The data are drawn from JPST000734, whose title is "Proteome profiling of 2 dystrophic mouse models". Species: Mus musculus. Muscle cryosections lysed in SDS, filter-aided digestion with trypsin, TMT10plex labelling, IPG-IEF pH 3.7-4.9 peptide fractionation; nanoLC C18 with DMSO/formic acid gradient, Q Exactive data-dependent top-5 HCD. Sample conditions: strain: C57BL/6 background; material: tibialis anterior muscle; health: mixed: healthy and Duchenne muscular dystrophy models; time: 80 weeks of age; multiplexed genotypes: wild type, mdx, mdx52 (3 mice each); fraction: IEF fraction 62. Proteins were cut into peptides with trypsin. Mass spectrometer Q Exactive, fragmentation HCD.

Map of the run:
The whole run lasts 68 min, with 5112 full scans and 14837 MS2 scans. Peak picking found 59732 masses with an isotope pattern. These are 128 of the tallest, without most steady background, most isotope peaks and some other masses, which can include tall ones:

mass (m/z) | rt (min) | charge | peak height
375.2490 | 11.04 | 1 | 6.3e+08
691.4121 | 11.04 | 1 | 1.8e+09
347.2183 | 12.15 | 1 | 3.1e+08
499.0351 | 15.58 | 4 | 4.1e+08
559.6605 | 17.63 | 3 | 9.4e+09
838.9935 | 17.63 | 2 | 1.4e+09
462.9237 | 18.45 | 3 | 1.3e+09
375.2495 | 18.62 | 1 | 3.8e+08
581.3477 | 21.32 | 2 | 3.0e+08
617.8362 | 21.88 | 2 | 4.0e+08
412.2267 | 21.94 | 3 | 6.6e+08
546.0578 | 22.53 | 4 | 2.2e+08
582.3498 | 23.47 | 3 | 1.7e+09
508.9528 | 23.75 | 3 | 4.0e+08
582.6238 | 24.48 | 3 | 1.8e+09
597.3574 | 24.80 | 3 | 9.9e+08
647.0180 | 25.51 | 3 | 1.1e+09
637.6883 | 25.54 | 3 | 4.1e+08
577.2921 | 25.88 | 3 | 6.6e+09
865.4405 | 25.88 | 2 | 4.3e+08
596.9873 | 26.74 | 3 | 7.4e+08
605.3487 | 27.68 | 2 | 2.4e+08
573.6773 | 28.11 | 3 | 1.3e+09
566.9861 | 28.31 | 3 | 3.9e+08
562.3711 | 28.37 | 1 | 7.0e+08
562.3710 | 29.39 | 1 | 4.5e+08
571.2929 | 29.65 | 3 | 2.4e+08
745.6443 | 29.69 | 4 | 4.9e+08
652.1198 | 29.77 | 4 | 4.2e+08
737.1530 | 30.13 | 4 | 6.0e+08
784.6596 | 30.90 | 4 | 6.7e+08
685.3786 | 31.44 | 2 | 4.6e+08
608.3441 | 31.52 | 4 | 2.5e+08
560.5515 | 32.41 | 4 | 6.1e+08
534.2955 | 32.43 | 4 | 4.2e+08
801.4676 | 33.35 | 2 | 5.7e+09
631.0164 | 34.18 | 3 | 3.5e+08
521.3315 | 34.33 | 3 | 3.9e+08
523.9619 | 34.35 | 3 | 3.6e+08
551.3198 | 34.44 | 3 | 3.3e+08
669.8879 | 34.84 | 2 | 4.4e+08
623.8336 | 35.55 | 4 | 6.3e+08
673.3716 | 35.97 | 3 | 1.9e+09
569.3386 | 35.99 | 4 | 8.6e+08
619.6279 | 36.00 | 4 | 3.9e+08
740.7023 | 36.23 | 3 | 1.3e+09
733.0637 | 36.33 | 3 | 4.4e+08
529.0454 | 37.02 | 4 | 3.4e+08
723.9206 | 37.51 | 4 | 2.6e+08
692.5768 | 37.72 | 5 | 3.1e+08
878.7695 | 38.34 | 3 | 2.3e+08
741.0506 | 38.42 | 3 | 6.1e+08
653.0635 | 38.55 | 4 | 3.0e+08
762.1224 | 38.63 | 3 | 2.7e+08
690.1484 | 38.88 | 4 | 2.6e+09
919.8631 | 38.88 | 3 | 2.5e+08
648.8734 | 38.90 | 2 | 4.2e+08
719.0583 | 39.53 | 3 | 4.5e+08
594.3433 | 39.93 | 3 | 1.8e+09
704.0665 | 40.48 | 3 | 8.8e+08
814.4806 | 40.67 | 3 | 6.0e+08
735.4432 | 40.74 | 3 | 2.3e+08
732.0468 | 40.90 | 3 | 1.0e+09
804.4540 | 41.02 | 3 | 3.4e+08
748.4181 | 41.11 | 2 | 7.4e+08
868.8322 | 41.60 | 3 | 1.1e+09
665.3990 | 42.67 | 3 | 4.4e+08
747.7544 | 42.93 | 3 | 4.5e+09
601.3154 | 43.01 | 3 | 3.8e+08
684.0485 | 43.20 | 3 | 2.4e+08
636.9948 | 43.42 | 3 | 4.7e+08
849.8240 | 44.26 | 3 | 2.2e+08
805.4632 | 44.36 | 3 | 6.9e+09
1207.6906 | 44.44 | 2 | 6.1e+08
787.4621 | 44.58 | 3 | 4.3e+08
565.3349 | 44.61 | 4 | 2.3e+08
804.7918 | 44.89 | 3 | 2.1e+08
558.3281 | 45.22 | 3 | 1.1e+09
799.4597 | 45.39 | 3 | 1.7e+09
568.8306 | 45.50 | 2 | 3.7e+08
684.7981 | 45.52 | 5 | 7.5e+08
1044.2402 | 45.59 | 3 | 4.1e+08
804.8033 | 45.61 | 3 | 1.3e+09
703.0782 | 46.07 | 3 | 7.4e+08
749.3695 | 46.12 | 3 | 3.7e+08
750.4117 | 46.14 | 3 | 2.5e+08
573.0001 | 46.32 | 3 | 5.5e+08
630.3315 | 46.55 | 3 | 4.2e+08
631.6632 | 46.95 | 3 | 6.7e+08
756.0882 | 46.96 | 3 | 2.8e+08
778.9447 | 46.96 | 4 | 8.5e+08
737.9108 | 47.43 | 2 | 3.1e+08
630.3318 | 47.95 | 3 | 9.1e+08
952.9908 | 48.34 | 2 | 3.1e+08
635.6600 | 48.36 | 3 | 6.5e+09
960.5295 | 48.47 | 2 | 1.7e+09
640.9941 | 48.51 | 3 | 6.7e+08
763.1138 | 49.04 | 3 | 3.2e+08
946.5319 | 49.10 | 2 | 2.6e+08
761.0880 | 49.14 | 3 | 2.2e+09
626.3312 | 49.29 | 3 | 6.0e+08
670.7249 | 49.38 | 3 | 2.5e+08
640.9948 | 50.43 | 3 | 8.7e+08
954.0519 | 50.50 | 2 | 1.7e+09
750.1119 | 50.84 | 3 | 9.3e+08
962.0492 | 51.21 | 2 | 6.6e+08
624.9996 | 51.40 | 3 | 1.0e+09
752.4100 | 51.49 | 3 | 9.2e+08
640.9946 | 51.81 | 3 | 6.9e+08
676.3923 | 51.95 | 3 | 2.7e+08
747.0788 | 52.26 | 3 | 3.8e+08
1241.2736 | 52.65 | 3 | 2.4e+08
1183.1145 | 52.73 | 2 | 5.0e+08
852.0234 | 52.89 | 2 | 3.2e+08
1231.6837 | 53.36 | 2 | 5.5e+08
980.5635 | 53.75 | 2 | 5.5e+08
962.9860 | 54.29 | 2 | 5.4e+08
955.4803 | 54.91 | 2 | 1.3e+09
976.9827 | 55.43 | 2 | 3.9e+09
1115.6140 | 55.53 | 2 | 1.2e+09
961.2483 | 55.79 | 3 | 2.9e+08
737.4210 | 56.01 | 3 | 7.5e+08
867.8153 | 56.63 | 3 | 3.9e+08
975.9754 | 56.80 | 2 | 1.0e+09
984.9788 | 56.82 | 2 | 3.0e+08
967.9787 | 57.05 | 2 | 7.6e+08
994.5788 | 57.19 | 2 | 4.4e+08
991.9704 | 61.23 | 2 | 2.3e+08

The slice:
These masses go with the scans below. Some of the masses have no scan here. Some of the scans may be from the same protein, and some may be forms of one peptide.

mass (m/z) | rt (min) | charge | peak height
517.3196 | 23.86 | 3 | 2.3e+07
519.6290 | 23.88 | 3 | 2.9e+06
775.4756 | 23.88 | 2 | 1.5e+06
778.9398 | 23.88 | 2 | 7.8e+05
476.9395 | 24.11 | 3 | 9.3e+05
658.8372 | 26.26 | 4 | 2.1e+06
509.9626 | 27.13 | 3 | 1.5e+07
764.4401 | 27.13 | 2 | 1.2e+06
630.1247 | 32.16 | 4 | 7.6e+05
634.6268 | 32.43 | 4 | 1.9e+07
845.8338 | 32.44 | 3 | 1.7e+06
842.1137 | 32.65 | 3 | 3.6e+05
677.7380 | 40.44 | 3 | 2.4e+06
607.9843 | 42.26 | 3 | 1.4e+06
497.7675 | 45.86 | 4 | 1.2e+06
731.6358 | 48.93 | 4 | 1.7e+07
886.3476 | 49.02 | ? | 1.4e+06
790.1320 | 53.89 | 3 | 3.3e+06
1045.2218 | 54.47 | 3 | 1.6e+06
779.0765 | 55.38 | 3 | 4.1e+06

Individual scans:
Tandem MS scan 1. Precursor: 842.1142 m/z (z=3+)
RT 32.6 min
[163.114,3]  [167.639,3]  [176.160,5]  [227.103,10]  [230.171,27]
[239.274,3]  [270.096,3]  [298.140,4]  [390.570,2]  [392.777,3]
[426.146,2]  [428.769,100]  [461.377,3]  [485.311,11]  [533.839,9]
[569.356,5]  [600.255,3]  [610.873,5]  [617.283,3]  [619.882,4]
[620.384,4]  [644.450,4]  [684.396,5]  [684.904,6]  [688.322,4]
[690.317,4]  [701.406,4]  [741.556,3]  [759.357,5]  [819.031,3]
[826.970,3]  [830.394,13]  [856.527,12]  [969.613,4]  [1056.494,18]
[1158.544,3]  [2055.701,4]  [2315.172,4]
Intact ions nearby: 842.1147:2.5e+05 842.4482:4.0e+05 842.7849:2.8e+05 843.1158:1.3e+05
Candidates, best first:
1. (+229.16)-GK(+229.16)PDLPATETPEAAAGPC(+57.02)QR, very strong
Marked peaks:
[163.114,3][?]  [167.639,3][?]  [176.160,5][?]  [227.103,10][internal PE]  [230.171,27][tag ion]
[239.274,3][?]  [270.096,3][?]  [298.140,4][internal PEA]  [390.570,2][?]  [392.777,3][?]
[426.146,2][?]  [428.769,100][b4++]  [461.377,3][?]  [485.311,11][b5++]  [533.839,9][b6++]
[569.356,5][b7++]  [600.255,3][y5-NH3]  [610.873,5][b8-H2O++]  [617.283,3][y5]  [619.882,4][b8++]
[620.384,4][b8++ iso1]  [644.450,4][b2]  [684.396,5][b9++]  [684.904,6][b9++ iso1]  [688.322,4][y6]
[690.317,4][?]  [701.406,4][?]  [741.556,3][?]  [759.357,5][y7]  [819.031,3][?]
[826.970,3][?]  [830.394,13][y8]  [856.527,12][b4]  [969.613,4][b5]  [1056.494,18][y10]
[1158.544,3][?]  [2055.701,4][?]  [2315.172,4][?]

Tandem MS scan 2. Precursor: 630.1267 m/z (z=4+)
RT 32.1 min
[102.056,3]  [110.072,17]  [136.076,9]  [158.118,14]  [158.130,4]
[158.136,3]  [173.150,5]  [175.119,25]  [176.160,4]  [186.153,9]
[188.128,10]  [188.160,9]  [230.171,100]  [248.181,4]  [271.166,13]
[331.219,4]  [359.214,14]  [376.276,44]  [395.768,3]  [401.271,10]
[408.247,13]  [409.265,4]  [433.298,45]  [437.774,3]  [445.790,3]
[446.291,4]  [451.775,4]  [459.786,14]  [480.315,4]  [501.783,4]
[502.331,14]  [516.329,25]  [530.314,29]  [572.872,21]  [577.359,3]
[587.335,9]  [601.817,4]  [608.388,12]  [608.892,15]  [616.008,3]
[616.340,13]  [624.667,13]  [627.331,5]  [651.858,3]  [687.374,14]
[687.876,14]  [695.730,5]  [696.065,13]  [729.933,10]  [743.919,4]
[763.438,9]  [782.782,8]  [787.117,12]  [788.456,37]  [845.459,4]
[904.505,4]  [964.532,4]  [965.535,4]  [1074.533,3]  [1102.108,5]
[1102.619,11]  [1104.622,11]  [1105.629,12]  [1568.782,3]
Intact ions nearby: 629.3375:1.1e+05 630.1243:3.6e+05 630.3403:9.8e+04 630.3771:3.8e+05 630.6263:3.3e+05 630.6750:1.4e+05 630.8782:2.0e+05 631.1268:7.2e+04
Candidates, best first:
1. (+229.16)-ETK(+229.16)TLLAAGDK(+229.16)DGD(-18.01)GK(+229.16), moderate
2. (+229.16)-ETK(+229.16)TLLAAGDK(+229.16)D(-18.01)GDGK(+229.16), very weak
The peaks do not settle the modification site.
Marked peaks for the first candidate:
[102.056,3][immonium E]  [110.072,17][?]  [136.076,9][?]  [158.118,14][?]  [158.130,4][?]
[158.136,3][?]  [173.150,5][?]  [175.119,25][?]  [176.160,4][?]  [186.153,9][?]
[188.128,10][?]  [188.160,9][?]  [230.171,100][tag ion]  [248.181,4][?]  [271.166,13][?]
[331.219,4][a1]  [359.214,14][b1]  [376.276,44][y1]  [395.768,3][?]  [401.271,10][?]
[408.247,13][?]  [409.265,4][b3++]  [433.298,45][y2]  [437.774,3][?]  [445.790,3][?]
[446.291,4][?]  [451.775,4][?]  [459.786,14][b4++]  [480.315,4][?]  [501.783,4][?]
[502.331,14][?]  [516.329,25][b5++]  [530.314,29][y3]  [572.872,21][b6++]  [577.359,3][?]
[587.335,9][y4]  [601.817,4][?]  [608.388,12][b7++]  [608.892,15][b7++ iso1]  [616.008,3][?]
[616.340,13][y8++]  [624.667,13][?]  [627.331,5][internal K(+229.16)DGD(-18.01)]  [651.858,3][y9++]  [687.374,14][y10++]
[687.876,14][y10++ iso1]  [695.730,5][b14+++]  [696.065,13][?]  [729.933,10][b10++]  [743.919,4][y11++]
[763.438,9][?]  [782.782,8][?]  [787.117,12][?]  [788.456,37][?]  [845.459,4][?]
[904.505,4][?]  [964.532,4][?]  [965.535,4][?]  [1074.533,3][?]  [1102.108,5][?]
[1102.619,11][?]  [1104.622,11][?]  [1105.629,12][?]  [1568.782,3][?]

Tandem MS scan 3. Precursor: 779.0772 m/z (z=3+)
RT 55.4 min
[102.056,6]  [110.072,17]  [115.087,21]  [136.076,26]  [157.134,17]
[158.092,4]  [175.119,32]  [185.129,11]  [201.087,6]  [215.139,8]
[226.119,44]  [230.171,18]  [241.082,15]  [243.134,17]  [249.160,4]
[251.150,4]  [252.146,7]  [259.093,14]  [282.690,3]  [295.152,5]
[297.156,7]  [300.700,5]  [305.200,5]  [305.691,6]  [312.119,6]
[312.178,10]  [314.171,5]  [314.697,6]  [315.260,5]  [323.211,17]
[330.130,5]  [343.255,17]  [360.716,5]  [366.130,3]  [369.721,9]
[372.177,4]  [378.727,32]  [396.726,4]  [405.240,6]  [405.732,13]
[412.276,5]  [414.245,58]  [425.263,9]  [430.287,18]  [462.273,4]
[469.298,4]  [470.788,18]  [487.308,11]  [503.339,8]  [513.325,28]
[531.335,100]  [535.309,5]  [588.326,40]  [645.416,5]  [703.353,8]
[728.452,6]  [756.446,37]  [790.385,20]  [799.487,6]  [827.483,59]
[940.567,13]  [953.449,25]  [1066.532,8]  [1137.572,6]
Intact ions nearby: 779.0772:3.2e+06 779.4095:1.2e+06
Candidates, best first:
1. (+229.16)-ISTPQALEEALYSDYLHR, very strong
Marked peaks:
[102.056,6][immonium E]  [110.072,17][immonium H]  [115.087,21][?]  [136.076,26][immonium Y]  [157.134,17][internal AL-CO]
[158.092,4][y1-NH3]  [175.119,32][y1]  [185.129,11][internal AL]  [201.087,6][internal EA]  [215.139,8][internal LE-CO]
[226.119,44][internal PQ]  [230.171,18][tag ion]  [241.082,15][internal EE-H2O]  [243.134,17][internal LE]  [249.160,4][?]
[251.150,4][internal LH]  [252.146,7][?]  [259.093,14][internal EE]  [282.690,3][?]  [295.152,5][y2-NH3]
[297.156,7][internal PQA]  [300.700,5][?]  [305.200,5][?]  [305.691,6][?]  [312.119,6][internal EEA-H2O]
[312.178,10][y2]  [314.171,5][internal ALE]  [314.697,6][?]  [315.260,5][a1]  [323.211,17][?]
[330.130,5][internal EEA]  [343.255,17][b1]  [360.716,5][?]  [366.130,3][internal YSD]  [369.721,9][?]
[372.177,4][internal LEE]  [378.727,32][?]  [396.726,4][?]  [405.240,6][?]  [405.732,13][?]
[412.276,5][b2-H2O]  [414.245,58][?]  [425.263,9][y3]  [430.287,18][b2]  [462.273,4][?]
[469.298,4][?]  [470.788,18][?]  [487.308,11][?]  [503.339,8][a3]  [513.325,28][b3-H2O]
[531.335,100][b3]  [535.309,5][?]  [588.326,40][y4]  [645.416,5][?]  [703.353,8][y5]
[728.452,6][a5]  [756.446,37][b5]  [790.385,20][y6]  [799.487,6][a6]  [827.483,59][b6]
[940.567,13][b7]  [953.449,25][y7]  [1066.532,8][y8]  [1137.572,6][y9]

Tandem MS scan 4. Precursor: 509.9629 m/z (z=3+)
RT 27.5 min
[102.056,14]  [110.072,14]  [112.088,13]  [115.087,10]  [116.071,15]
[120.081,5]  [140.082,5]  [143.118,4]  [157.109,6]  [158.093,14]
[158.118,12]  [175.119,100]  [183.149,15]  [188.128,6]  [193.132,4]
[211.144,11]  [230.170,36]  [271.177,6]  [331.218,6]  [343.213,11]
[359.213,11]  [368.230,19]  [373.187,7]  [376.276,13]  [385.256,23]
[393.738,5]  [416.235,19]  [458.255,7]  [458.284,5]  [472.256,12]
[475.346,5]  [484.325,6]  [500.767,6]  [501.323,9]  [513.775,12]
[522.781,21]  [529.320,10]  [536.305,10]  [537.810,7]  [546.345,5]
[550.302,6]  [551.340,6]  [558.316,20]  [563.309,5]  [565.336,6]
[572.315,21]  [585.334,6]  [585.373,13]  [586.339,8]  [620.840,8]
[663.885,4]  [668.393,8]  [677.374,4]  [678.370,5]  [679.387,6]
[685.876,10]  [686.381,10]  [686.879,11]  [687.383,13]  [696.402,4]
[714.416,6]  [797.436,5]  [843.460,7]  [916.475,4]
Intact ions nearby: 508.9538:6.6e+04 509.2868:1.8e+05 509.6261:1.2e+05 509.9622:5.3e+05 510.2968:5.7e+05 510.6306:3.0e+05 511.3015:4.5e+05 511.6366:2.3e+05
Candidates, best first:
1. (+229.16)-EGIREETVPLR, very strong
Marked peaks:
[102.056,14][immonium E]  [110.072,14][?]  [112.088,13][immonium R-NH3]  [115.087,10][?]  [116.071,15][?]
[120.081,5][?]  [140.082,5][?]  [143.118,4][?]  [157.109,6][y1-H2O]  [158.093,14][y1-NH3]
[158.118,12][?]  [175.119,100][y1]  [183.149,15][internal PL-CO]  [188.128,6][?]  [193.132,4][y3++]
[211.144,11][internal PL]  [230.170,36][tag ion]  [271.177,6][y2-NH3]  [331.218,6][a1]  [343.213,11][b4++]
[359.213,11][b1]  [368.230,19][y3-NH3]  [373.187,7][?]  [376.276,13][?]  [385.256,23][y3]
[393.738,5][?]  [416.235,19][b2]  [458.255,7][?]  [458.284,5][?]  [472.256,12][b6++]
[475.346,5][?]  [484.325,6][y4]  [500.767,6][?]  [501.323,9][a3]  [513.775,12][b7-H2O++]
[522.781,21][b7++]  [529.320,10][b3]  [536.305,10][?]  [537.810,7][?]  [546.345,5][?]
[550.302,6][?]  [551.340,6][?]  [558.316,20][?]  [563.309,5][b8-H2O++]  [565.336,6][?]
[572.315,21][b8++]  [585.334,6][y10++]  [585.373,13][y5]  [586.339,8][?]  [620.840,8][b9++]
[663.885,4][?]  [668.393,8][b4-NH3]  [677.374,4][?]  [678.370,5][?]  [679.387,6][?]
[685.876,10][?]  [686.381,10][?]  [686.879,11][?]  [687.383,13][?]  [696.402,4][y6-H2O]
[714.416,6][y6]  [797.436,5][b5-NH3]  [843.460,7][y7]  [916.475,4][?]

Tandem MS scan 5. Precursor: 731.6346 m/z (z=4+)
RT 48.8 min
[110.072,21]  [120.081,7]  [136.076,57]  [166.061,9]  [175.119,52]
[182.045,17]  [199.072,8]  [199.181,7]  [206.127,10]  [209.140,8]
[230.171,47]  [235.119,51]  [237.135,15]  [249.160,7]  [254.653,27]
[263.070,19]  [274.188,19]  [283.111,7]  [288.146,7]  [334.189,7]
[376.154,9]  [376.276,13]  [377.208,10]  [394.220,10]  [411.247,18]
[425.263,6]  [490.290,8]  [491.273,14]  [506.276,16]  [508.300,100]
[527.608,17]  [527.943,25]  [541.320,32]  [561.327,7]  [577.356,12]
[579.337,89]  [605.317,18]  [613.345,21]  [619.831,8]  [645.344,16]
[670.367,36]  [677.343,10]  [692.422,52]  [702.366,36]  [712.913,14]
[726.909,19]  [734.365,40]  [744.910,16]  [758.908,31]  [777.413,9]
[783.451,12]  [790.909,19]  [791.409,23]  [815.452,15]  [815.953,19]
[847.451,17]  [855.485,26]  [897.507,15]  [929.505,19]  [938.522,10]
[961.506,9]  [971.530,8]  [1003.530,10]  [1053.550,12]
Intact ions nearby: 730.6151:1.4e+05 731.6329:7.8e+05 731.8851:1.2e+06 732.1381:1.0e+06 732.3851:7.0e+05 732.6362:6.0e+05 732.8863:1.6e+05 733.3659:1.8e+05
Candidates, best first:
1. (+229.16)-M(+31.99)LDEMK(+229.16)DNLLLDM(+15.99)YLAPHVR, moderate
2. (+229.16)-MLDEM(+31.99)K(+229.16)DNLLLDM(+15.99)YLAPHVR, very weak
The peaks do not settle the modification site.
Marked peaks for the first candidate:
[110.072,21][immonium H]  [120.081,7][?]  [136.076,57][immonium Y]  [166.061,9][?]  [175.119,52][y1]
[182.045,17][?]  [199.072,8][?]  [199.181,7][?]  [206.127,10][y3++]  [209.140,8][internal HV-CO]
[230.171,47][tag ion]  [235.119,51][internal PH]  [237.135,15][internal HV]  [249.160,7][?]  [254.653,27][y4++]
[263.070,19][internal DM(+15.99)]  [274.188,19][y2]  [283.111,7][?]  [288.146,7][?]  [334.189,7][internal PHV]
[376.154,9][internal LDM(+15.99)]  [376.276,13][?]  [377.208,10][?]  [394.220,10][y3-NH3]  [411.247,18][y3]
[425.263,6][?]  [490.290,8][y4-H2O]  [491.273,14][y4-NH3]  [506.276,16][?]  [508.300,100][y4]
[527.608,17][?]  [527.943,25][?]  [541.320,32][?]  [561.327,7][?]  [577.356,12][?]
[579.337,89][y5]  [605.317,18][y18++++]  [613.345,21][?]  [619.831,8][b6++]  [645.344,16][?]
[670.367,36][?]  [677.343,10][b7++]  [692.422,52][y6]  [702.366,36][?]  [712.913,14][?]
[726.909,19][?]  [734.365,40][b8++]  [744.910,16][?]  [758.908,31][?]  [777.413,9][y13-NH3++]
[783.451,12][?]  [790.909,19][b9++]  [791.409,23][b9++ iso1]  [815.452,15][?]  [815.953,19][?]
[847.451,17][b10++]  [855.485,26][y7]  [897.507,15][?]  [929.505,19][?]  [938.522,10][y8-CH4SO]
[961.506,9][b12++]  [971.530,8][?]  [1003.530,10][?]  [1053.550,12][y9-CH4SO]

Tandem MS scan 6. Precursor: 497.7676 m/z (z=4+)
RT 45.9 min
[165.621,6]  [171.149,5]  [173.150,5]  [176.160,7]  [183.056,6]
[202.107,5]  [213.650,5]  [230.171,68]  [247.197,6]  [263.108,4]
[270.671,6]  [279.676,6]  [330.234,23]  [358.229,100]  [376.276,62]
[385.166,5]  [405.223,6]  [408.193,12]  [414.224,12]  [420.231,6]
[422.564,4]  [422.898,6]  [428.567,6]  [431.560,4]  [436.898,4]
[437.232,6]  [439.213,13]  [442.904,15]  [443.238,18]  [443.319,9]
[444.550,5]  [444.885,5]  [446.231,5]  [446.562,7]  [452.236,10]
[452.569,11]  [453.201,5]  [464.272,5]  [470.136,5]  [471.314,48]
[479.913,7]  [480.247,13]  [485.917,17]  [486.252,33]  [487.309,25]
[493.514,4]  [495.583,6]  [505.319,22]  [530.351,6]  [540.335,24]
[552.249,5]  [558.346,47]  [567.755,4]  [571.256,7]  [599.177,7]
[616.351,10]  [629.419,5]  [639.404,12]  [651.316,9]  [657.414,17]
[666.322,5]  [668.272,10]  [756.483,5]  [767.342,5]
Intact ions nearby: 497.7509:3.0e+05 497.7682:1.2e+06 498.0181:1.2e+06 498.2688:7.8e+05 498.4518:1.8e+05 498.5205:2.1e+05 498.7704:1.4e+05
Candidates, best first:
1. (+229.16)-QLSVVVPSYNEEK(+229.16) + a calcium ion in place of two protons (+37.947 Da) (site open), strong
Marked peaks:
[165.621,6][?]  [171.149,5][?]  [173.150,5][?]  [176.160,7][?]  [183.056,6][?]
[202.107,5][?]  [213.650,5][?]  [230.171,68][tag ion]  [247.197,6][?]  [263.108,4][?]
[270.671,6][?]  [279.676,6][?]  [330.234,23][a1]  [358.229,100][b1]  [376.276,62][y1]
[385.166,5][y4-NH3++]  [405.223,6][?]  [408.193,12][?]  [414.224,12][?]  [420.231,6][?]
[422.564,4][?]  [422.898,6][?]  [428.567,6][?]  [431.560,4][?]  [436.898,4][?]
[437.232,6][?]  [439.213,13][?]  [442.904,15][?]  [443.238,18][?]  [443.319,9][a2]
[444.550,5][?]  [444.885,5][?]  [446.231,5][?]  [446.562,7][?]  [452.236,10][?]
[452.569,11][?]  [453.201,5][?]  [464.272,5][?]  [470.136,5][?]  [471.314,48][b2]
[479.913,7][?]  [480.247,13][?]  [485.917,17][?]  [486.252,33][?]  [487.309,25][y2-H2O]
[493.514,4][p-NH3++++]  [495.583,6][?]  [505.319,22][y2]  [530.351,6][a3]  [540.335,24][b3-H2O]
[552.249,5][?]  [558.346,47][b3]  [567.755,4][?]  [571.256,7][?]  [599.177,7][?]
[616.351,10][?]  [629.419,5][a4]  [639.404,12][b4-H2O]  [651.316,9][?]  [657.414,17][b4]
[666.322,5][y9++]  [668.272,10][?]  [756.483,5][b5]  [767.342,5][?]

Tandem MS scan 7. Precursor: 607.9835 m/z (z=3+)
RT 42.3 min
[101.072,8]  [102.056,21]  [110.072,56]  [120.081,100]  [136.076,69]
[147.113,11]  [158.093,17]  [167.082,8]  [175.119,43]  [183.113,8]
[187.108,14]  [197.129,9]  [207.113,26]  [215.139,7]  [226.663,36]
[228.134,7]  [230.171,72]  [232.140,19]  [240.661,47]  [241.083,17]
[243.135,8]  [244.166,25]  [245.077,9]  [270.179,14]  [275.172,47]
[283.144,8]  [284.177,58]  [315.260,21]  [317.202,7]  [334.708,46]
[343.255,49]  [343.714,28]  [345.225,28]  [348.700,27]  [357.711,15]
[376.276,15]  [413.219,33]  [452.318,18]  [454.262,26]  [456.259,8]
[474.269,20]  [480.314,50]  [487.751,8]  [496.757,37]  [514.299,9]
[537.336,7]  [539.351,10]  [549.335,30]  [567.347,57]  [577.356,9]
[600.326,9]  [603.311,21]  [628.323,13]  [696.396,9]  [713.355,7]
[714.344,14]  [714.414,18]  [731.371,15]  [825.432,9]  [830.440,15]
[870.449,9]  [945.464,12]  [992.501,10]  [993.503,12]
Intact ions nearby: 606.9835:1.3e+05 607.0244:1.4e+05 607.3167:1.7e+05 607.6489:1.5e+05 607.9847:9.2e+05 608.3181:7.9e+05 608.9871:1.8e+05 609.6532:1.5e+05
Candidates, best first:
1. (+229.16)-LHSFYDVQEEIGR, very strong
Marked peaks:
[101.072,8][immonium Q]  [102.056,21][immonium E]  [110.072,56][immonium H]  [120.081,100][immonium F]  [136.076,69][immonium Y]
[147.113,11][?]  [158.093,17][y1-NH3]  [167.082,8][?]  [175.119,43][y1]  [183.113,8][?]
[187.108,14][?]  [197.129,9][?]  [207.113,26][?]  [215.139,7][internal EI-CO]  [226.663,36][?]
[228.134,7][internal VQ]  [230.171,72][tag ion]  [232.140,19][y2]  [240.661,47][b2++]  [241.083,17][?]
[243.135,8][internal EI]  [244.166,25][?]  [245.077,9][?]  [270.179,14][?]  [275.172,47][b3-H2O++]
[283.144,8][?]  [284.177,58][b3++]  [315.260,21][a1]  [317.202,7][?]  [334.708,46][?]
[343.255,49][b1]  [343.714,28][?]  [345.225,28][y3]  [348.700,27][?]  [357.711,15][b4++]
[376.276,15][?]  [413.219,33][?]  [452.318,18][a2]  [454.262,26][?]  [456.259,8][y4-H2O]
[474.269,20][y4]  [480.314,50][b2]  [487.751,8][b6-H2O++]  [496.757,37][b6++]  [514.299,9][?]
[537.336,7][?]  [539.351,10][a3]  [549.335,30][b3-H2O]  [567.347,57][b3]  [577.356,9][?]
[600.326,9][?]  [603.311,21][y5]  [628.323,13][?]  [696.396,9][?]  [713.355,7][y6-H2O]
[714.344,14][y6-NH3]  [714.414,18][b4]  [731.371,15][y6]  [825.432,9][?]  [830.440,15][y7]
[870.449,9][?]  [945.464,12][y8]  [992.501,10][b6]  [993.503,12][?]

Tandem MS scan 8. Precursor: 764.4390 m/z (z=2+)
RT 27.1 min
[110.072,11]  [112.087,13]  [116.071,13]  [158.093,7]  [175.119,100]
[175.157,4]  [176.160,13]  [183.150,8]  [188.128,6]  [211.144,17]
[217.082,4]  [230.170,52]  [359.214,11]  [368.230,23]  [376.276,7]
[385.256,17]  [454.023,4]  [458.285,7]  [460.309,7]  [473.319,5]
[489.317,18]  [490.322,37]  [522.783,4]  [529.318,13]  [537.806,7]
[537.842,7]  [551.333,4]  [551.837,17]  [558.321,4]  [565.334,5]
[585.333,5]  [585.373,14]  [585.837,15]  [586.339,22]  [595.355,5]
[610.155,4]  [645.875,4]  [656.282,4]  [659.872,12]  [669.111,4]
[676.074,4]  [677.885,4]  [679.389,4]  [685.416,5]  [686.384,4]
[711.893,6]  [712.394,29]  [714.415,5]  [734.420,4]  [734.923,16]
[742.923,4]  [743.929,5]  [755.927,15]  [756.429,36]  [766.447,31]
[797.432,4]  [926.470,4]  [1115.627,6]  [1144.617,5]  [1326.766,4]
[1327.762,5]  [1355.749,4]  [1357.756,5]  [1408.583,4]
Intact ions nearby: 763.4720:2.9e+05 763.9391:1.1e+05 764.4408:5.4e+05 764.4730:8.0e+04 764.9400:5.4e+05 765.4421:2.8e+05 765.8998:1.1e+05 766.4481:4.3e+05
The same neutral mass as scan 4, at another charge and at about the same time. Recurring here: that scan's b1, b3, b7++, y1, y3, y5, y6 and y10++.
Candidates, best first:
1. (+229.16)-EGIREETVPLR, very strong
Marked peaks:
[110.072,11][?]  [112.087,13][immonium R-NH3]  [116.071,13][?]  [158.093,7][y1-NH3]  [175.119,100][y1]
[175.157,4][?]  [176.160,13][?]  [183.150,8][?]  [188.128,6][?]  [211.144,17][?]
[217.082,4][?]  [230.170,52][tag ion]  [359.214,11][b1]  [368.230,23][y3-NH3]  [376.276,7][?]
[385.256,17][y3]  [454.023,4][?]  [458.285,7][?]  [460.309,7][?]  [473.319,5][?]
[489.317,18][?]  [490.322,37][?]  [522.783,4][b7++]  [529.318,13][b3]  [537.806,7][?]
[537.842,7][?]  [551.333,4][?]  [551.837,17][?]  [558.321,4][?]  [565.334,5][?]
[585.333,5][y10++]  [585.373,14][y5]  [585.837,15][?]  [586.339,22][?]  [595.355,5][?]
[610.155,4][?]  [645.875,4][?]  [656.282,4][?]  [659.872,12][?]  [669.111,4][?]
[676.074,4][?]  [677.885,4][?]  [679.389,4][?]  [685.416,5][b4]  [686.384,4][?]
[711.893,6][?]  [712.394,29][?]  [714.415,5][y6]  [734.420,4][?]  [734.923,16][?]
[742.923,4][?]  [743.929,5][?]  [755.927,15][p-NH3++]  [756.429,36][?]  [766.447,31][?]
[797.432,4][b5-NH3]  [926.470,4][b6-NH3]  [1115.627,6][?]  [1144.617,5][?]  [1326.766,4][?]
[1327.762,5][?]  [1355.749,4][?]  [1357.756,5][?]  [1408.583,4][?]

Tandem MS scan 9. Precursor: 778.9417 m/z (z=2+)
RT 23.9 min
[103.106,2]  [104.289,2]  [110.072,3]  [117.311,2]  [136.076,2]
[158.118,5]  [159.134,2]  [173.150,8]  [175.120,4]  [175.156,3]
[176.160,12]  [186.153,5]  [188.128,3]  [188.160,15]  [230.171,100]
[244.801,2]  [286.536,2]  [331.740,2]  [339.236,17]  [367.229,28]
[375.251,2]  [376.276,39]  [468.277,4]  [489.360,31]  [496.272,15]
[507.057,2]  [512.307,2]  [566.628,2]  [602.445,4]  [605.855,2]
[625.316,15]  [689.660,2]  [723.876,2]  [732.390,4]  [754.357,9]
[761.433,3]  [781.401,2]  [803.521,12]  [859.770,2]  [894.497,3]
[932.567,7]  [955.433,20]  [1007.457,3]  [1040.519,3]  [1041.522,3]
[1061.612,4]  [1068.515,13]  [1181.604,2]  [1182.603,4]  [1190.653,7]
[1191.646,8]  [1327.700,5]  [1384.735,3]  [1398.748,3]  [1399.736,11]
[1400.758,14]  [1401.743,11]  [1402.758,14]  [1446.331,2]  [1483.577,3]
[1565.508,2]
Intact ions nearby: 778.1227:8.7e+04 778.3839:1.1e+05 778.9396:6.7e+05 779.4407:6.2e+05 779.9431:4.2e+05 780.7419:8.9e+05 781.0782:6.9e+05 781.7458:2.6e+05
Candidates, best first:
1. (+229.16)-HEEESNILK(+229.16), very strong
Marked peaks:
[103.106,2][?]  [104.289,2][?]  [110.072,3][immonium H]  [117.311,2][?]  [136.076,2][?]
[158.118,5][?]  [159.134,2][?]  [173.150,8][?]  [175.120,4][?]  [175.156,3][?]
[176.160,12][?]  [186.153,5][?]  [188.128,3][?]  [188.160,15][?]  [230.171,100][tag ion]
[244.801,2][?]  [286.536,2][?]  [331.740,2][?]  [339.236,17][a1]  [367.229,28][b1]
[375.251,2][?]  [376.276,39][y1]  [468.277,4][a2]  [489.360,31][y2]  [496.272,15][b2]
[507.057,2][?]  [512.307,2][?]  [566.628,2][?]  [602.445,4][y3]  [605.855,2][?]
[625.316,15][b3]  [689.660,2][?]  [723.876,2][?]  [732.390,4][?]  [754.357,9][b4]
[761.433,3][?]  [781.401,2][?]  [803.521,12][y5]  [859.770,2][?]  [894.497,3][?]
[932.567,7][y6]  [955.433,20][b6]  [1007.457,3][?]  [1040.519,3][a7]  [1041.522,3][a7 iso1]
[1061.612,4][y7]  [1068.515,13][b7]  [1181.604,2][b8]  [1182.603,4][?]  [1190.653,7][y8]
[1191.646,8][y8 iso1]  [1327.700,5][?]  [1384.735,3][?]  [1398.748,3][?]  [1399.736,11][?]
[1400.758,14][?]  [1401.743,11][?]  [1402.758,14][?]  [1446.331,2][?]  [1483.577,3][?]
[1565.508,2][?]

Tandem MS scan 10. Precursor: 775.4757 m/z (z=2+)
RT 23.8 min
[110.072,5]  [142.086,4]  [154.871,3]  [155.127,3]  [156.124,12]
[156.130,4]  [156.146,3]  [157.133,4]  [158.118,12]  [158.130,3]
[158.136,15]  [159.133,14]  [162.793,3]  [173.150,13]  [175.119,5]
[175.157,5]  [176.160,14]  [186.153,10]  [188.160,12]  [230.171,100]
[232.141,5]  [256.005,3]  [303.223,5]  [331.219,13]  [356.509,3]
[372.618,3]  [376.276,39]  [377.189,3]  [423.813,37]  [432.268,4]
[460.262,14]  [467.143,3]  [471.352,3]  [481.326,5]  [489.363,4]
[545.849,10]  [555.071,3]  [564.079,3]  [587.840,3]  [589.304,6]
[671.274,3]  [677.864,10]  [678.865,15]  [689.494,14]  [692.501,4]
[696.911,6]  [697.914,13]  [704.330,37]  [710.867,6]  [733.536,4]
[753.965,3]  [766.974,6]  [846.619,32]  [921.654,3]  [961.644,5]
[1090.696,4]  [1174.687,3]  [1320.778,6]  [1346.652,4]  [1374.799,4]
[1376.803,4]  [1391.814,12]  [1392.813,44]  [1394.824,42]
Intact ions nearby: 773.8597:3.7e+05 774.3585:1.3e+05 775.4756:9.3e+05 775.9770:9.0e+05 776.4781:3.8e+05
Candidates, best first:
1. (+229.16)-TEEDLK(+229.16)K(+229.16), strong
2. (+229.16)-TEEDIK(+229.16)K(+229.16), very weak
The I/L forms fit the peaks equally well.
Marked peaks for the first candidate:
[110.072,5][?]  [142.086,4][?]  [154.871,3][?]  [155.127,3][?]  [156.124,12][?]
[156.130,4][?]  [156.146,3][?]  [157.133,4][?]  [158.118,12][?]  [158.130,3][?]
[158.136,15][?]  [159.133,14][?]  [162.793,3][?]  [173.150,13][?]  [175.119,5][?]
[175.157,5][?]  [176.160,14][?]  [186.153,10][?]  [188.160,12][?]  [230.171,100][tag ion]
[232.141,5][?]  [256.005,3][?]  [303.223,5][a1]  [331.219,13][b1]  [356.509,3][?]
[372.618,3][?]  [376.276,39][y1]  [377.189,3][?]  [423.813,37][?]  [432.268,4][a2]
[460.262,14][b2]  [467.143,3][?]  [471.352,3][?]  [481.326,5][y4++]  [489.363,4][?]
[545.849,10][y5++]  [555.071,3][?]  [564.079,3][?]  [587.840,3][b6++]  [589.304,6][b3]
[671.274,3][?]  [677.864,10][?]  [678.865,15][?]  [689.494,14][?]  [692.501,4][?]
[696.911,6][?]  [697.914,13][?]  [704.330,37][b4]  [710.867,6][?]  [733.536,4][y2]
[753.965,3][?]  [766.974,6][?]  [846.619,32][y3]  [921.654,3][?]  [961.644,5][y4]
[1090.696,4][y5]  [1174.687,3][b6]  [1320.778,6][?]  [1346.652,4][?]  [1374.799,4][?]
[1376.803,4][?]  [1391.814,12][?]  [1392.813,44][?]  [1394.824,42][?]

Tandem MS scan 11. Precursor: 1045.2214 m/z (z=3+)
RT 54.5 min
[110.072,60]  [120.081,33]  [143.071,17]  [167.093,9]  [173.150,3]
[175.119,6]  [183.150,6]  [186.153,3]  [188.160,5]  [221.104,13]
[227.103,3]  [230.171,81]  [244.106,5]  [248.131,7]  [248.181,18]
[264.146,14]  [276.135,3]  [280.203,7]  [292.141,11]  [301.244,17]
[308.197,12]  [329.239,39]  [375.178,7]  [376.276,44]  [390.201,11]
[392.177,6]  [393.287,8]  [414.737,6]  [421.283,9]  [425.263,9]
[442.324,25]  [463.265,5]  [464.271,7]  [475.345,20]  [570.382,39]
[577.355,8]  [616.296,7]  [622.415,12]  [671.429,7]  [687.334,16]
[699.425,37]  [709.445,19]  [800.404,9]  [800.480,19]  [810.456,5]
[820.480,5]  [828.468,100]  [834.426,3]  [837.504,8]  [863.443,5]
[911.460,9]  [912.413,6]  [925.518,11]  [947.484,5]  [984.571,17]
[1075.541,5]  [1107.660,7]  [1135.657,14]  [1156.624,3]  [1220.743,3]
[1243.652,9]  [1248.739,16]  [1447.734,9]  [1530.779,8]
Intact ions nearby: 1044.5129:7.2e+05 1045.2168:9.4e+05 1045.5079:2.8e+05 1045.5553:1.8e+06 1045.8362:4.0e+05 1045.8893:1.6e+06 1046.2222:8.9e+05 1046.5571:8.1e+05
Candidates, best first:
1. (+229.16)-VLQEEPPLLPGHM(+15.99)GFSGDFQSFVK(+229.16), very strong
Marked peaks:
[110.072,60][immonium H]  [120.081,33][immonium F]  [143.071,17][?]  [167.093,9][?]  [173.150,3][?]
[175.119,6][?]  [183.150,6][?]  [186.153,3][?]  [188.160,5][?]  [221.104,13][?]
[227.103,3][internal EP]  [230.171,81][tag ion]  [244.106,5][?]  [248.131,7][?]  [248.181,18][?]
[264.146,14][?]  [276.135,3][internal FQ]  [280.203,7][?]  [292.141,11][internal PGH]  [301.244,17][a1]
[308.197,12][internal PPL]  [329.239,39][b1]  [375.178,7][?]  [376.276,44][y1]  [390.201,11][?]
[392.177,6][?]  [393.287,8][?]  [414.737,6][?]  [421.283,9][internal PPLL]  [425.263,9][?]
[442.324,25][b2]  [463.265,5][?]  [464.271,7][?]  [475.345,20][y2]  [570.382,39][b3]
[577.355,8][?]  [616.296,7][?]  [622.415,12][y3]  [671.429,7][a4]  [687.334,16][?]
[699.425,37][b4]  [709.445,19][y4]  [800.404,9][?]  [800.480,19][?]  [810.456,5][b5-H2O]
[820.480,5][y5-NH3]  [828.468,100][b5]  [834.426,3][?]  [837.504,8][y5]  [863.443,5][?]
[911.460,9][?]  [912.413,6][?]  [925.518,11][b6]  [947.484,5][?]  [984.571,17][y6]
[1075.541,5][b18++]  [1107.660,7][a8]  [1135.657,14][b8]  [1156.624,3][y8]  [1220.743,3][a9]
[1243.652,9][y9]  [1248.739,16][b9]  [1447.734,9][y11]  [1530.779,8][y12-CH4SO]

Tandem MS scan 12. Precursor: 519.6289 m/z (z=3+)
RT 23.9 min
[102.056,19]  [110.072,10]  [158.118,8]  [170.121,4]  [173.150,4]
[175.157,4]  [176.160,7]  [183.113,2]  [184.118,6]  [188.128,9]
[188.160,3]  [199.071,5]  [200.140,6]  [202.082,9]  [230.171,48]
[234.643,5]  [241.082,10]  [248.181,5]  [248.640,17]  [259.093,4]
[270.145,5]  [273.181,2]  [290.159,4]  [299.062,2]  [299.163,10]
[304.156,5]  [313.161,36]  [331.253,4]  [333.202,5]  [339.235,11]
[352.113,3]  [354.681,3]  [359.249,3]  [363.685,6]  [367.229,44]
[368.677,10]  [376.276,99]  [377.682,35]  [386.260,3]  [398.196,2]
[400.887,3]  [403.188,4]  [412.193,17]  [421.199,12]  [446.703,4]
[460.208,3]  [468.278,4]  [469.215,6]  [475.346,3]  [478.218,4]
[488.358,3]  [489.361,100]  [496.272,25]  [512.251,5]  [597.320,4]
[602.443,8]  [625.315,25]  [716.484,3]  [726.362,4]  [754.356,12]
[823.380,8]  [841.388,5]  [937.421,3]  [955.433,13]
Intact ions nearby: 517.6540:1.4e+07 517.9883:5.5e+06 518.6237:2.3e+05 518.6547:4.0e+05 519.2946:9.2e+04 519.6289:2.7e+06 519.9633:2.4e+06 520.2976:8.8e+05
The same neutral mass as scan 9, in a different charge state and at about the same time. The peaks in common include that scan's b1, b2, b3, b4, b6, y1, y2 and y3.
Candidates, best first:
1. (+229.16)-HEEESNILK(+229.16), very strong
Marked peaks:
[102.056,19][immonium E]  [110.072,10][immonium H]  [158.118,8][?]  [170.121,4][?]  [173.150,4][?]
[175.157,4][?]  [176.160,7][?]  [183.113,2][?]  [184.118,6][b1++]  [188.128,9][?]
[188.160,3][?]  [199.071,5][?]  [200.140,6][?]  [202.082,9][internal SN]  [230.171,48][tag ion]
[234.643,5][?]  [241.082,10][internal EE-H2O]  [248.181,5][?]  [248.640,17][b2++]  [259.093,4][internal EE]
[270.145,5][?]  [273.181,2][?]  [290.159,4][?]  [299.062,2][?]  [299.163,10][?]
[304.156,5][b3-H2O++]  [313.161,36][b3++]  [331.253,4][?]  [333.202,5][?]  [339.235,11][a1]
[352.113,3][?]  [354.681,3][?]  [359.249,3][y1-NH3]  [363.685,6][?]  [367.229,44][b1]
[368.677,10][b4-H2O++]  [376.276,99][y1]  [377.682,35][b4++]  [386.260,3][?]  [398.196,2][?]
[400.887,3][?]  [403.188,4][?]  [412.193,17][b5-H2O++]  [421.199,12][b5++]  [446.703,4][?]
[460.208,3][?]  [468.278,4][a2]  [469.215,6][b6-H2O++]  [475.346,3][?]  [478.218,4][b6++]
[488.358,3][?]  [489.361,100][y2]  [496.272,25][b2]  [512.251,5][?]  [597.320,4][a3]
[602.443,8][y3]  [625.315,25][b3]  [716.484,3][y4]  [726.362,4][a4]  [754.356,12][b4]
[823.380,8][b5-H2O]  [841.388,5][b5]  [937.421,3][b6-H2O]  [955.433,13][b6]

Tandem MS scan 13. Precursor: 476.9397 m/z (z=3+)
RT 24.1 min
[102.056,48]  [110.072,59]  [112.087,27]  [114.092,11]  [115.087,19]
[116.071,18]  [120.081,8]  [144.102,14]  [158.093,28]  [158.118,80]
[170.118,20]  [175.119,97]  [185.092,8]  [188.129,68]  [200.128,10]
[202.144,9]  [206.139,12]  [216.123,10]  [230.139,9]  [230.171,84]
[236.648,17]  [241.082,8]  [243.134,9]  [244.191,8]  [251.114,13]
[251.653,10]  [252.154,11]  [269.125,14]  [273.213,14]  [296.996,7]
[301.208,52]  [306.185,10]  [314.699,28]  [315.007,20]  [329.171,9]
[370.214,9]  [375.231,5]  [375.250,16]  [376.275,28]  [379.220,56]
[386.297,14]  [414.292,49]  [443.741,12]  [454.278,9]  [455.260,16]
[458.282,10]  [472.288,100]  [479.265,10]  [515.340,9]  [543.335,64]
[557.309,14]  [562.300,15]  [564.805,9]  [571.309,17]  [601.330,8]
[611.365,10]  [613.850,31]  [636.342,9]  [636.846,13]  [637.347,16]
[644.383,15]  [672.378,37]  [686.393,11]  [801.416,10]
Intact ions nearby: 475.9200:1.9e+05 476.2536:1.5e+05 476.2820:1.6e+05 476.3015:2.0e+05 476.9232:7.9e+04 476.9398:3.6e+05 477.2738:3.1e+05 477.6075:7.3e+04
Candidates, best first:
1. (+229.16)-ALEEERPSLR, very strong
Marked peaks:
[102.056,48][immonium E]  [110.072,59][?]  [112.087,27][immonium R-NH3]  [114.092,11][?]  [115.087,19][?]
[116.071,18][?]  [120.081,8][?]  [144.102,14][?]  [158.093,28][y1-NH3]  [158.118,80][?]
[170.118,20][?]  [175.119,97][y1]  [185.092,8][internal PS]  [188.129,68][?]  [200.128,10][?]
[202.144,9][?]  [206.139,12][?]  [216.123,10][?]  [230.139,9][?]  [230.171,84][tag ion]
[236.648,17][y4++]  [241.082,8][?]  [243.134,9][internal LE]  [244.191,8][?]  [251.114,13][?]
[251.653,10][?]  [252.154,11][?]  [269.125,14][?]  [273.213,14][a1]  [296.996,7][?]
[301.208,52][b1]  [306.185,10][y5-NH3++]  [314.699,28][y5++]  [315.007,20][?]  [329.171,9][?]
[370.214,9][y6-H2O++]  [375.231,5][?]  [375.250,16][?]  [376.275,28][?]  [379.220,56][y6++]
[386.297,14][a2]  [414.292,49][b2]  [443.741,12][y7++]  [454.278,9][y4-H2O]  [455.260,16][y4-NH3]
[458.282,10][?]  [472.288,100][y4]  [479.265,10][b6++]  [515.340,9][a3]  [543.335,64][b3]
[557.309,14][?]  [562.300,15][b8-H2O++]  [564.805,9][y9++]  [571.309,17][b8++]  [601.330,8][?]
[611.365,10][y5-NH3]  [613.850,31][?]  [636.342,9][?]  [636.846,13][?]  [637.347,16][?]
[644.383,15][a4]  [672.378,37][b4]  [686.393,11][?]  [801.416,10][b5]

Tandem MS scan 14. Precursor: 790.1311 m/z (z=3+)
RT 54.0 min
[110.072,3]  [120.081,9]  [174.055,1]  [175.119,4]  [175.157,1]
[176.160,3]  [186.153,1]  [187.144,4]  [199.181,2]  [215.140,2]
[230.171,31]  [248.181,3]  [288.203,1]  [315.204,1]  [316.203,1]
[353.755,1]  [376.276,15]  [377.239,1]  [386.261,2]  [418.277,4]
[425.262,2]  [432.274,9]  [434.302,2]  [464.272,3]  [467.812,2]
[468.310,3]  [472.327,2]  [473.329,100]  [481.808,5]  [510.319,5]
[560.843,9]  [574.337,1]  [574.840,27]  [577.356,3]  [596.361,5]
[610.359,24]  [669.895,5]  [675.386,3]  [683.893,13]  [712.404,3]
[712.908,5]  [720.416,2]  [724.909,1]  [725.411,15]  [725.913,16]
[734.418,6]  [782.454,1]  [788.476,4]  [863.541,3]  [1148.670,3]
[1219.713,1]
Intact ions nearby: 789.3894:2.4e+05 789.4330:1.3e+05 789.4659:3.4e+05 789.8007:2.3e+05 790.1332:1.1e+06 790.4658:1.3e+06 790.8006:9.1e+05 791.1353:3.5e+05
Candidates, best first:
1. (+229.16)-FK(+229.16)EVGEAFTILSDPK(+229.16), very strong
Marked peaks:
[110.072,3][?]  [120.081,9][immonium F]  [174.055,1][?]  [175.119,4][?]  [175.157,1][?]
[176.160,3][?]  [186.153,1][?]  [187.144,4][internal TI-CO]  [199.181,2][?]  [215.140,2][internal TI]
[230.171,31][tag ion]  [248.181,3][?]  [288.203,1][?]  [315.204,1][?]  [316.203,1][?]
[353.755,1][?]  [376.276,15][y1]  [377.239,1][b1]  [386.261,2][?]  [418.277,4][?]
[425.262,2][?]  [432.274,9][b3++]  [434.302,2][?]  [464.272,3][?]  [467.812,2][?]
[468.310,3][?]  [472.327,2][?]  [473.329,100][y2]  [481.808,5][b4++]  [510.319,5][b5++]
[560.843,9][?]  [574.337,1][?]  [574.840,27][b6++]  [577.356,3][?]  [596.361,5][?]
[610.359,24][b7++]  [669.895,5][?]  [675.386,3][y4]  [683.893,13][b8++]  [712.404,3][?]
[712.908,5][?]  [720.416,2][?]  [724.909,1][?]  [725.411,15][b9-H2O++]  [725.913,16][b9-H2O++ iso1]
[734.418,6][b9++]  [782.454,1][b10-NH3++]  [788.476,4][y5]  [863.541,3][b3]  [1148.670,3][b6]
[1219.713,1][b7]

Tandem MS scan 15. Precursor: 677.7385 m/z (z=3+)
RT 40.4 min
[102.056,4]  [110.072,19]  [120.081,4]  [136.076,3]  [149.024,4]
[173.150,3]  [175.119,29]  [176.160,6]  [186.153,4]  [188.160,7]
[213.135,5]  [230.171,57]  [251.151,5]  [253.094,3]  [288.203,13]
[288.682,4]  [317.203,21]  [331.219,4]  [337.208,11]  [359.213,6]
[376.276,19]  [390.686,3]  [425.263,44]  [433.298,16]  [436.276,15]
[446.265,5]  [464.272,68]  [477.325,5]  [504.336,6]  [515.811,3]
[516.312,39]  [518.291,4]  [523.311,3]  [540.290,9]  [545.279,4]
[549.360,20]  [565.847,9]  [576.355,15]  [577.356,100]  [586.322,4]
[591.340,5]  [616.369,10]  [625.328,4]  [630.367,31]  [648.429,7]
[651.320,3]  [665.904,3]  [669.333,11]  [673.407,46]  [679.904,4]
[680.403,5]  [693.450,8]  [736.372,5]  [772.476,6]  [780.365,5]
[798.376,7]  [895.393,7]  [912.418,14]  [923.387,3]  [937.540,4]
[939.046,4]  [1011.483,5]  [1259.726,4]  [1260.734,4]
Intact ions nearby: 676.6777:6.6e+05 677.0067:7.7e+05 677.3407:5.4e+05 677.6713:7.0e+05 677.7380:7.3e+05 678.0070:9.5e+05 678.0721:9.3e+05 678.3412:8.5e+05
Candidates, best first:
1. (+229.16)-ESLK(+229.16)DVEVPE(+14.02)GK(+229.16), strong
Marked peaks:
[102.056,4][immonium E]  [110.072,19][?]  [120.081,4][?]  [136.076,3][?]  [149.024,4][?]
[173.150,3][?]  [175.119,29][?]  [176.160,6][?]  [186.153,4][?]  [188.160,7][?]
[213.135,5][?]  [230.171,57][tag ion]  [251.151,5][?]  [253.094,3][?]  [288.203,13][?]
[288.682,4][y3++]  [317.203,21][?]  [331.219,4][a1]  [337.208,11][y4++]  [359.213,6][b1]
[376.276,19][y1]  [390.686,3][?]  [425.263,44][?]  [433.298,16][y2]  [436.276,15][?]
[446.265,5][?]  [464.272,68][?]  [477.325,5][?]  [504.336,6][?]  [515.811,3][?]
[516.312,39][b5++]  [518.291,4][?]  [523.311,3][?]  [540.290,9][?]  [545.279,4][?]
[549.360,20][?]  [565.847,9][b6++]  [576.355,15][y3]  [577.356,100][?]  [586.322,4][?]
[591.340,5][?]  [616.369,10][?]  [625.328,4][?]  [630.367,31][b7++]  [648.429,7][?]
[651.320,3][?]  [665.904,3][?]  [669.333,11][?]  [673.407,46][y4]  [679.904,4][b8++]
[680.403,5][b8++ iso1]  [693.450,8][?]  [736.372,5][?]  [772.476,6][y5]  [780.365,5][?]
[798.376,7][?]  [895.393,7][?]  [912.418,14][?]  [923.387,3][?]  [937.540,4][?]
[939.046,4][?]  [1011.483,5][?]  [1259.726,4][b7]  [1260.734,4][b7 iso1]

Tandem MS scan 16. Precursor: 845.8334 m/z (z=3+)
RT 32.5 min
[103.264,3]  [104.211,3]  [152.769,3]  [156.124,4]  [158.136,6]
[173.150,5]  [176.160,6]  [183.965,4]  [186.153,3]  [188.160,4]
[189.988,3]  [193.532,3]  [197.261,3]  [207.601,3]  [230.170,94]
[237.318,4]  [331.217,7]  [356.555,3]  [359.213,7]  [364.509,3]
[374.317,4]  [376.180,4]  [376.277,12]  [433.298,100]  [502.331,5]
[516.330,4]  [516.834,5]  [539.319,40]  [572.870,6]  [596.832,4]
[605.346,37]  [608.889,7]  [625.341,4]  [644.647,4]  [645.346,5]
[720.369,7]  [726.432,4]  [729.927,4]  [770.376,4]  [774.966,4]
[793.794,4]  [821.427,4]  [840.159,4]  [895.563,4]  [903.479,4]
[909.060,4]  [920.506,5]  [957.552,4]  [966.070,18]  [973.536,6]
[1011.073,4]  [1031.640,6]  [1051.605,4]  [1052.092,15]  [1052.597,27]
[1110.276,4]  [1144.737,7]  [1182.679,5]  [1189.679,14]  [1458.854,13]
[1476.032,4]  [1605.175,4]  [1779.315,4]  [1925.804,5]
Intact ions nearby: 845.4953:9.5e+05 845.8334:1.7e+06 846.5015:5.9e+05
Candidates, best first:
1. (+229.16)-ETK(+229.16)TLLAAGDK(+229.16)DGDGK(+229.16), very strong
Marked peaks:
[103.264,3][?]  [104.211,3][?]  [152.769,3][?]  [156.124,4][?]  [158.136,6][?]
[173.150,5][?]  [176.160,6][?]  [183.965,4][?]  [186.153,3][?]  [188.160,4][?]
[189.988,3][?]  [193.532,3][?]  [197.261,3][?]  [207.601,3][?]  [230.170,94][tag ion]
[237.318,4][?]  [331.217,7][a1]  [356.555,3][?]  [359.213,7][b1]  [364.509,3][?]
[374.317,4][?]  [376.180,4][?]  [376.277,12][y1]  [433.298,100][y2]  [502.331,5][?]
[516.330,4][b5++]  [516.834,5][b5++ iso1]  [539.319,40][y6++]  [572.870,6][b6++]  [596.832,4][y7++]
[605.346,37][y4]  [608.889,7][?]  [625.341,4][y8++]  [644.647,4][?]  [645.346,5][?]
[720.369,7][y5]  [726.432,4][y15+++]  [729.927,4][b10++]  [770.376,4][?]  [774.966,4][?]
[793.794,4][?]  [821.427,4][?]  [840.159,4][p-NH3+++]  [895.563,4][?]  [903.479,4][?]
[909.060,4][?]  [920.506,5][?]  [957.552,4][b12-NH3++]  [966.070,18][b12++]  [973.536,6][?]
[1011.073,4][?]  [1031.640,6][b5]  [1051.605,4][?]  [1052.092,15][b14++]  [1052.597,27][b14++ iso1]
[1110.276,4][?]  [1144.737,7][b6]  [1182.679,5][?]  [1189.679,14][?]  [1458.854,13][b10]
[1476.032,4][?]  [1605.175,4][?]  [1779.315,4][?]  [1925.804,5][?]

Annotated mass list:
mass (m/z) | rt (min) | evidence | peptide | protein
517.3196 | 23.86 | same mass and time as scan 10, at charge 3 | (+229.16)-TEEDLK(+229.16)K(+229.16) | Tsg101 (or a close relative)
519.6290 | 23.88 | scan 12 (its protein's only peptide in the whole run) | (+229.16)-HEEESNILK(+229.16) | Rb1cc1 (rests on one peptide)
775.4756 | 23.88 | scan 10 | (+229.16)-TEEDLK(+229.16)K(+229.16) | Tsg101 (or a close relative)
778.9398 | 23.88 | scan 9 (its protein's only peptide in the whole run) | (+229.16)-HEEESNILK(+229.16) | Rb1cc1 (rests on one peptide)
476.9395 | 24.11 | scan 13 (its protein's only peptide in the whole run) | (+229.16)-ALEEERPSLR | Rnh1 (rests on one peptide)
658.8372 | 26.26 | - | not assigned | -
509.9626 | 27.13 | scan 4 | (+229.16)-EGIREETVPLR | Psmb1
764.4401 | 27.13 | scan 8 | (+229.16)-EGIREETVPLR | Psmb1
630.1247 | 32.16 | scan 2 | (+229.16)-ETK(+229.16)TLLAAGDK(+229.16)DGD(-18.01)GK(+229.16) (site uncertain) | Pvalb
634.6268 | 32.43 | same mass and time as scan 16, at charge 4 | (+229.16)-ETK(+229.16)TLLAAGDK(+229.16)DGDGK(+229.16) | Pvalb
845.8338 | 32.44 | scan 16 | (+229.16)-ETK(+229.16)TLLAAGDK(+229.16)DGDGK(+229.16) | Pvalb
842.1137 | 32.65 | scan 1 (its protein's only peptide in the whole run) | (+229.16)-GK(+229.16)PDLPATETPEAAAGPC(+57.02)QR | RIKEN cDNA 2900026A02 gene (A0A1B0GR85) (rests on one peptide)
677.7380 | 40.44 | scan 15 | (+229.16)-ESLK(+229.16)DVEVPE(+14.02)GK(+229.16) | Obscn
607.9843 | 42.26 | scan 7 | (+229.16)-LHSFYDVQEEIGR | Obscn
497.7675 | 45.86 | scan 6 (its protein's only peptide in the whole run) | (+229.16)-QLSVVVPSYNEEK(+229.16) + a calcium ion in place of two protons (+37.947 Da) (site open) | Alg5 (rests on one peptide)
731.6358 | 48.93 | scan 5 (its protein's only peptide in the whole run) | (+229.16)-M(+31.99)LDEMK(+229.16)DNLLLDM(+15.99)YLAPHVR (site uncertain) | Gps1 (rests on one peptide)
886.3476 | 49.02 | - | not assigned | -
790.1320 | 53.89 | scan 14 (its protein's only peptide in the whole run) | (+229.16)-FK(+229.16)EVGEAFTILSDPK(+229.16) | Dnajc7 (rests on one peptide)
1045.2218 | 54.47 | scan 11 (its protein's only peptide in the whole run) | (+229.16)-VLQEEPPLLPGHM(+15.99)GFSGDFQSFVK(+229.16) | Map2k7 (rests on one peptide)
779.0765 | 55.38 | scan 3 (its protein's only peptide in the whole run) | (+229.16)-ISTPQALEEALYSDYLHR | Cgrrf1 (rests on one peptide)

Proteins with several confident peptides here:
- Scans 7 and 15: 2 peptides of Obscurin (Obscn, A2AAJ9). These scans cover residues 3621-3632 and 7412-7424 of its 8886 residues.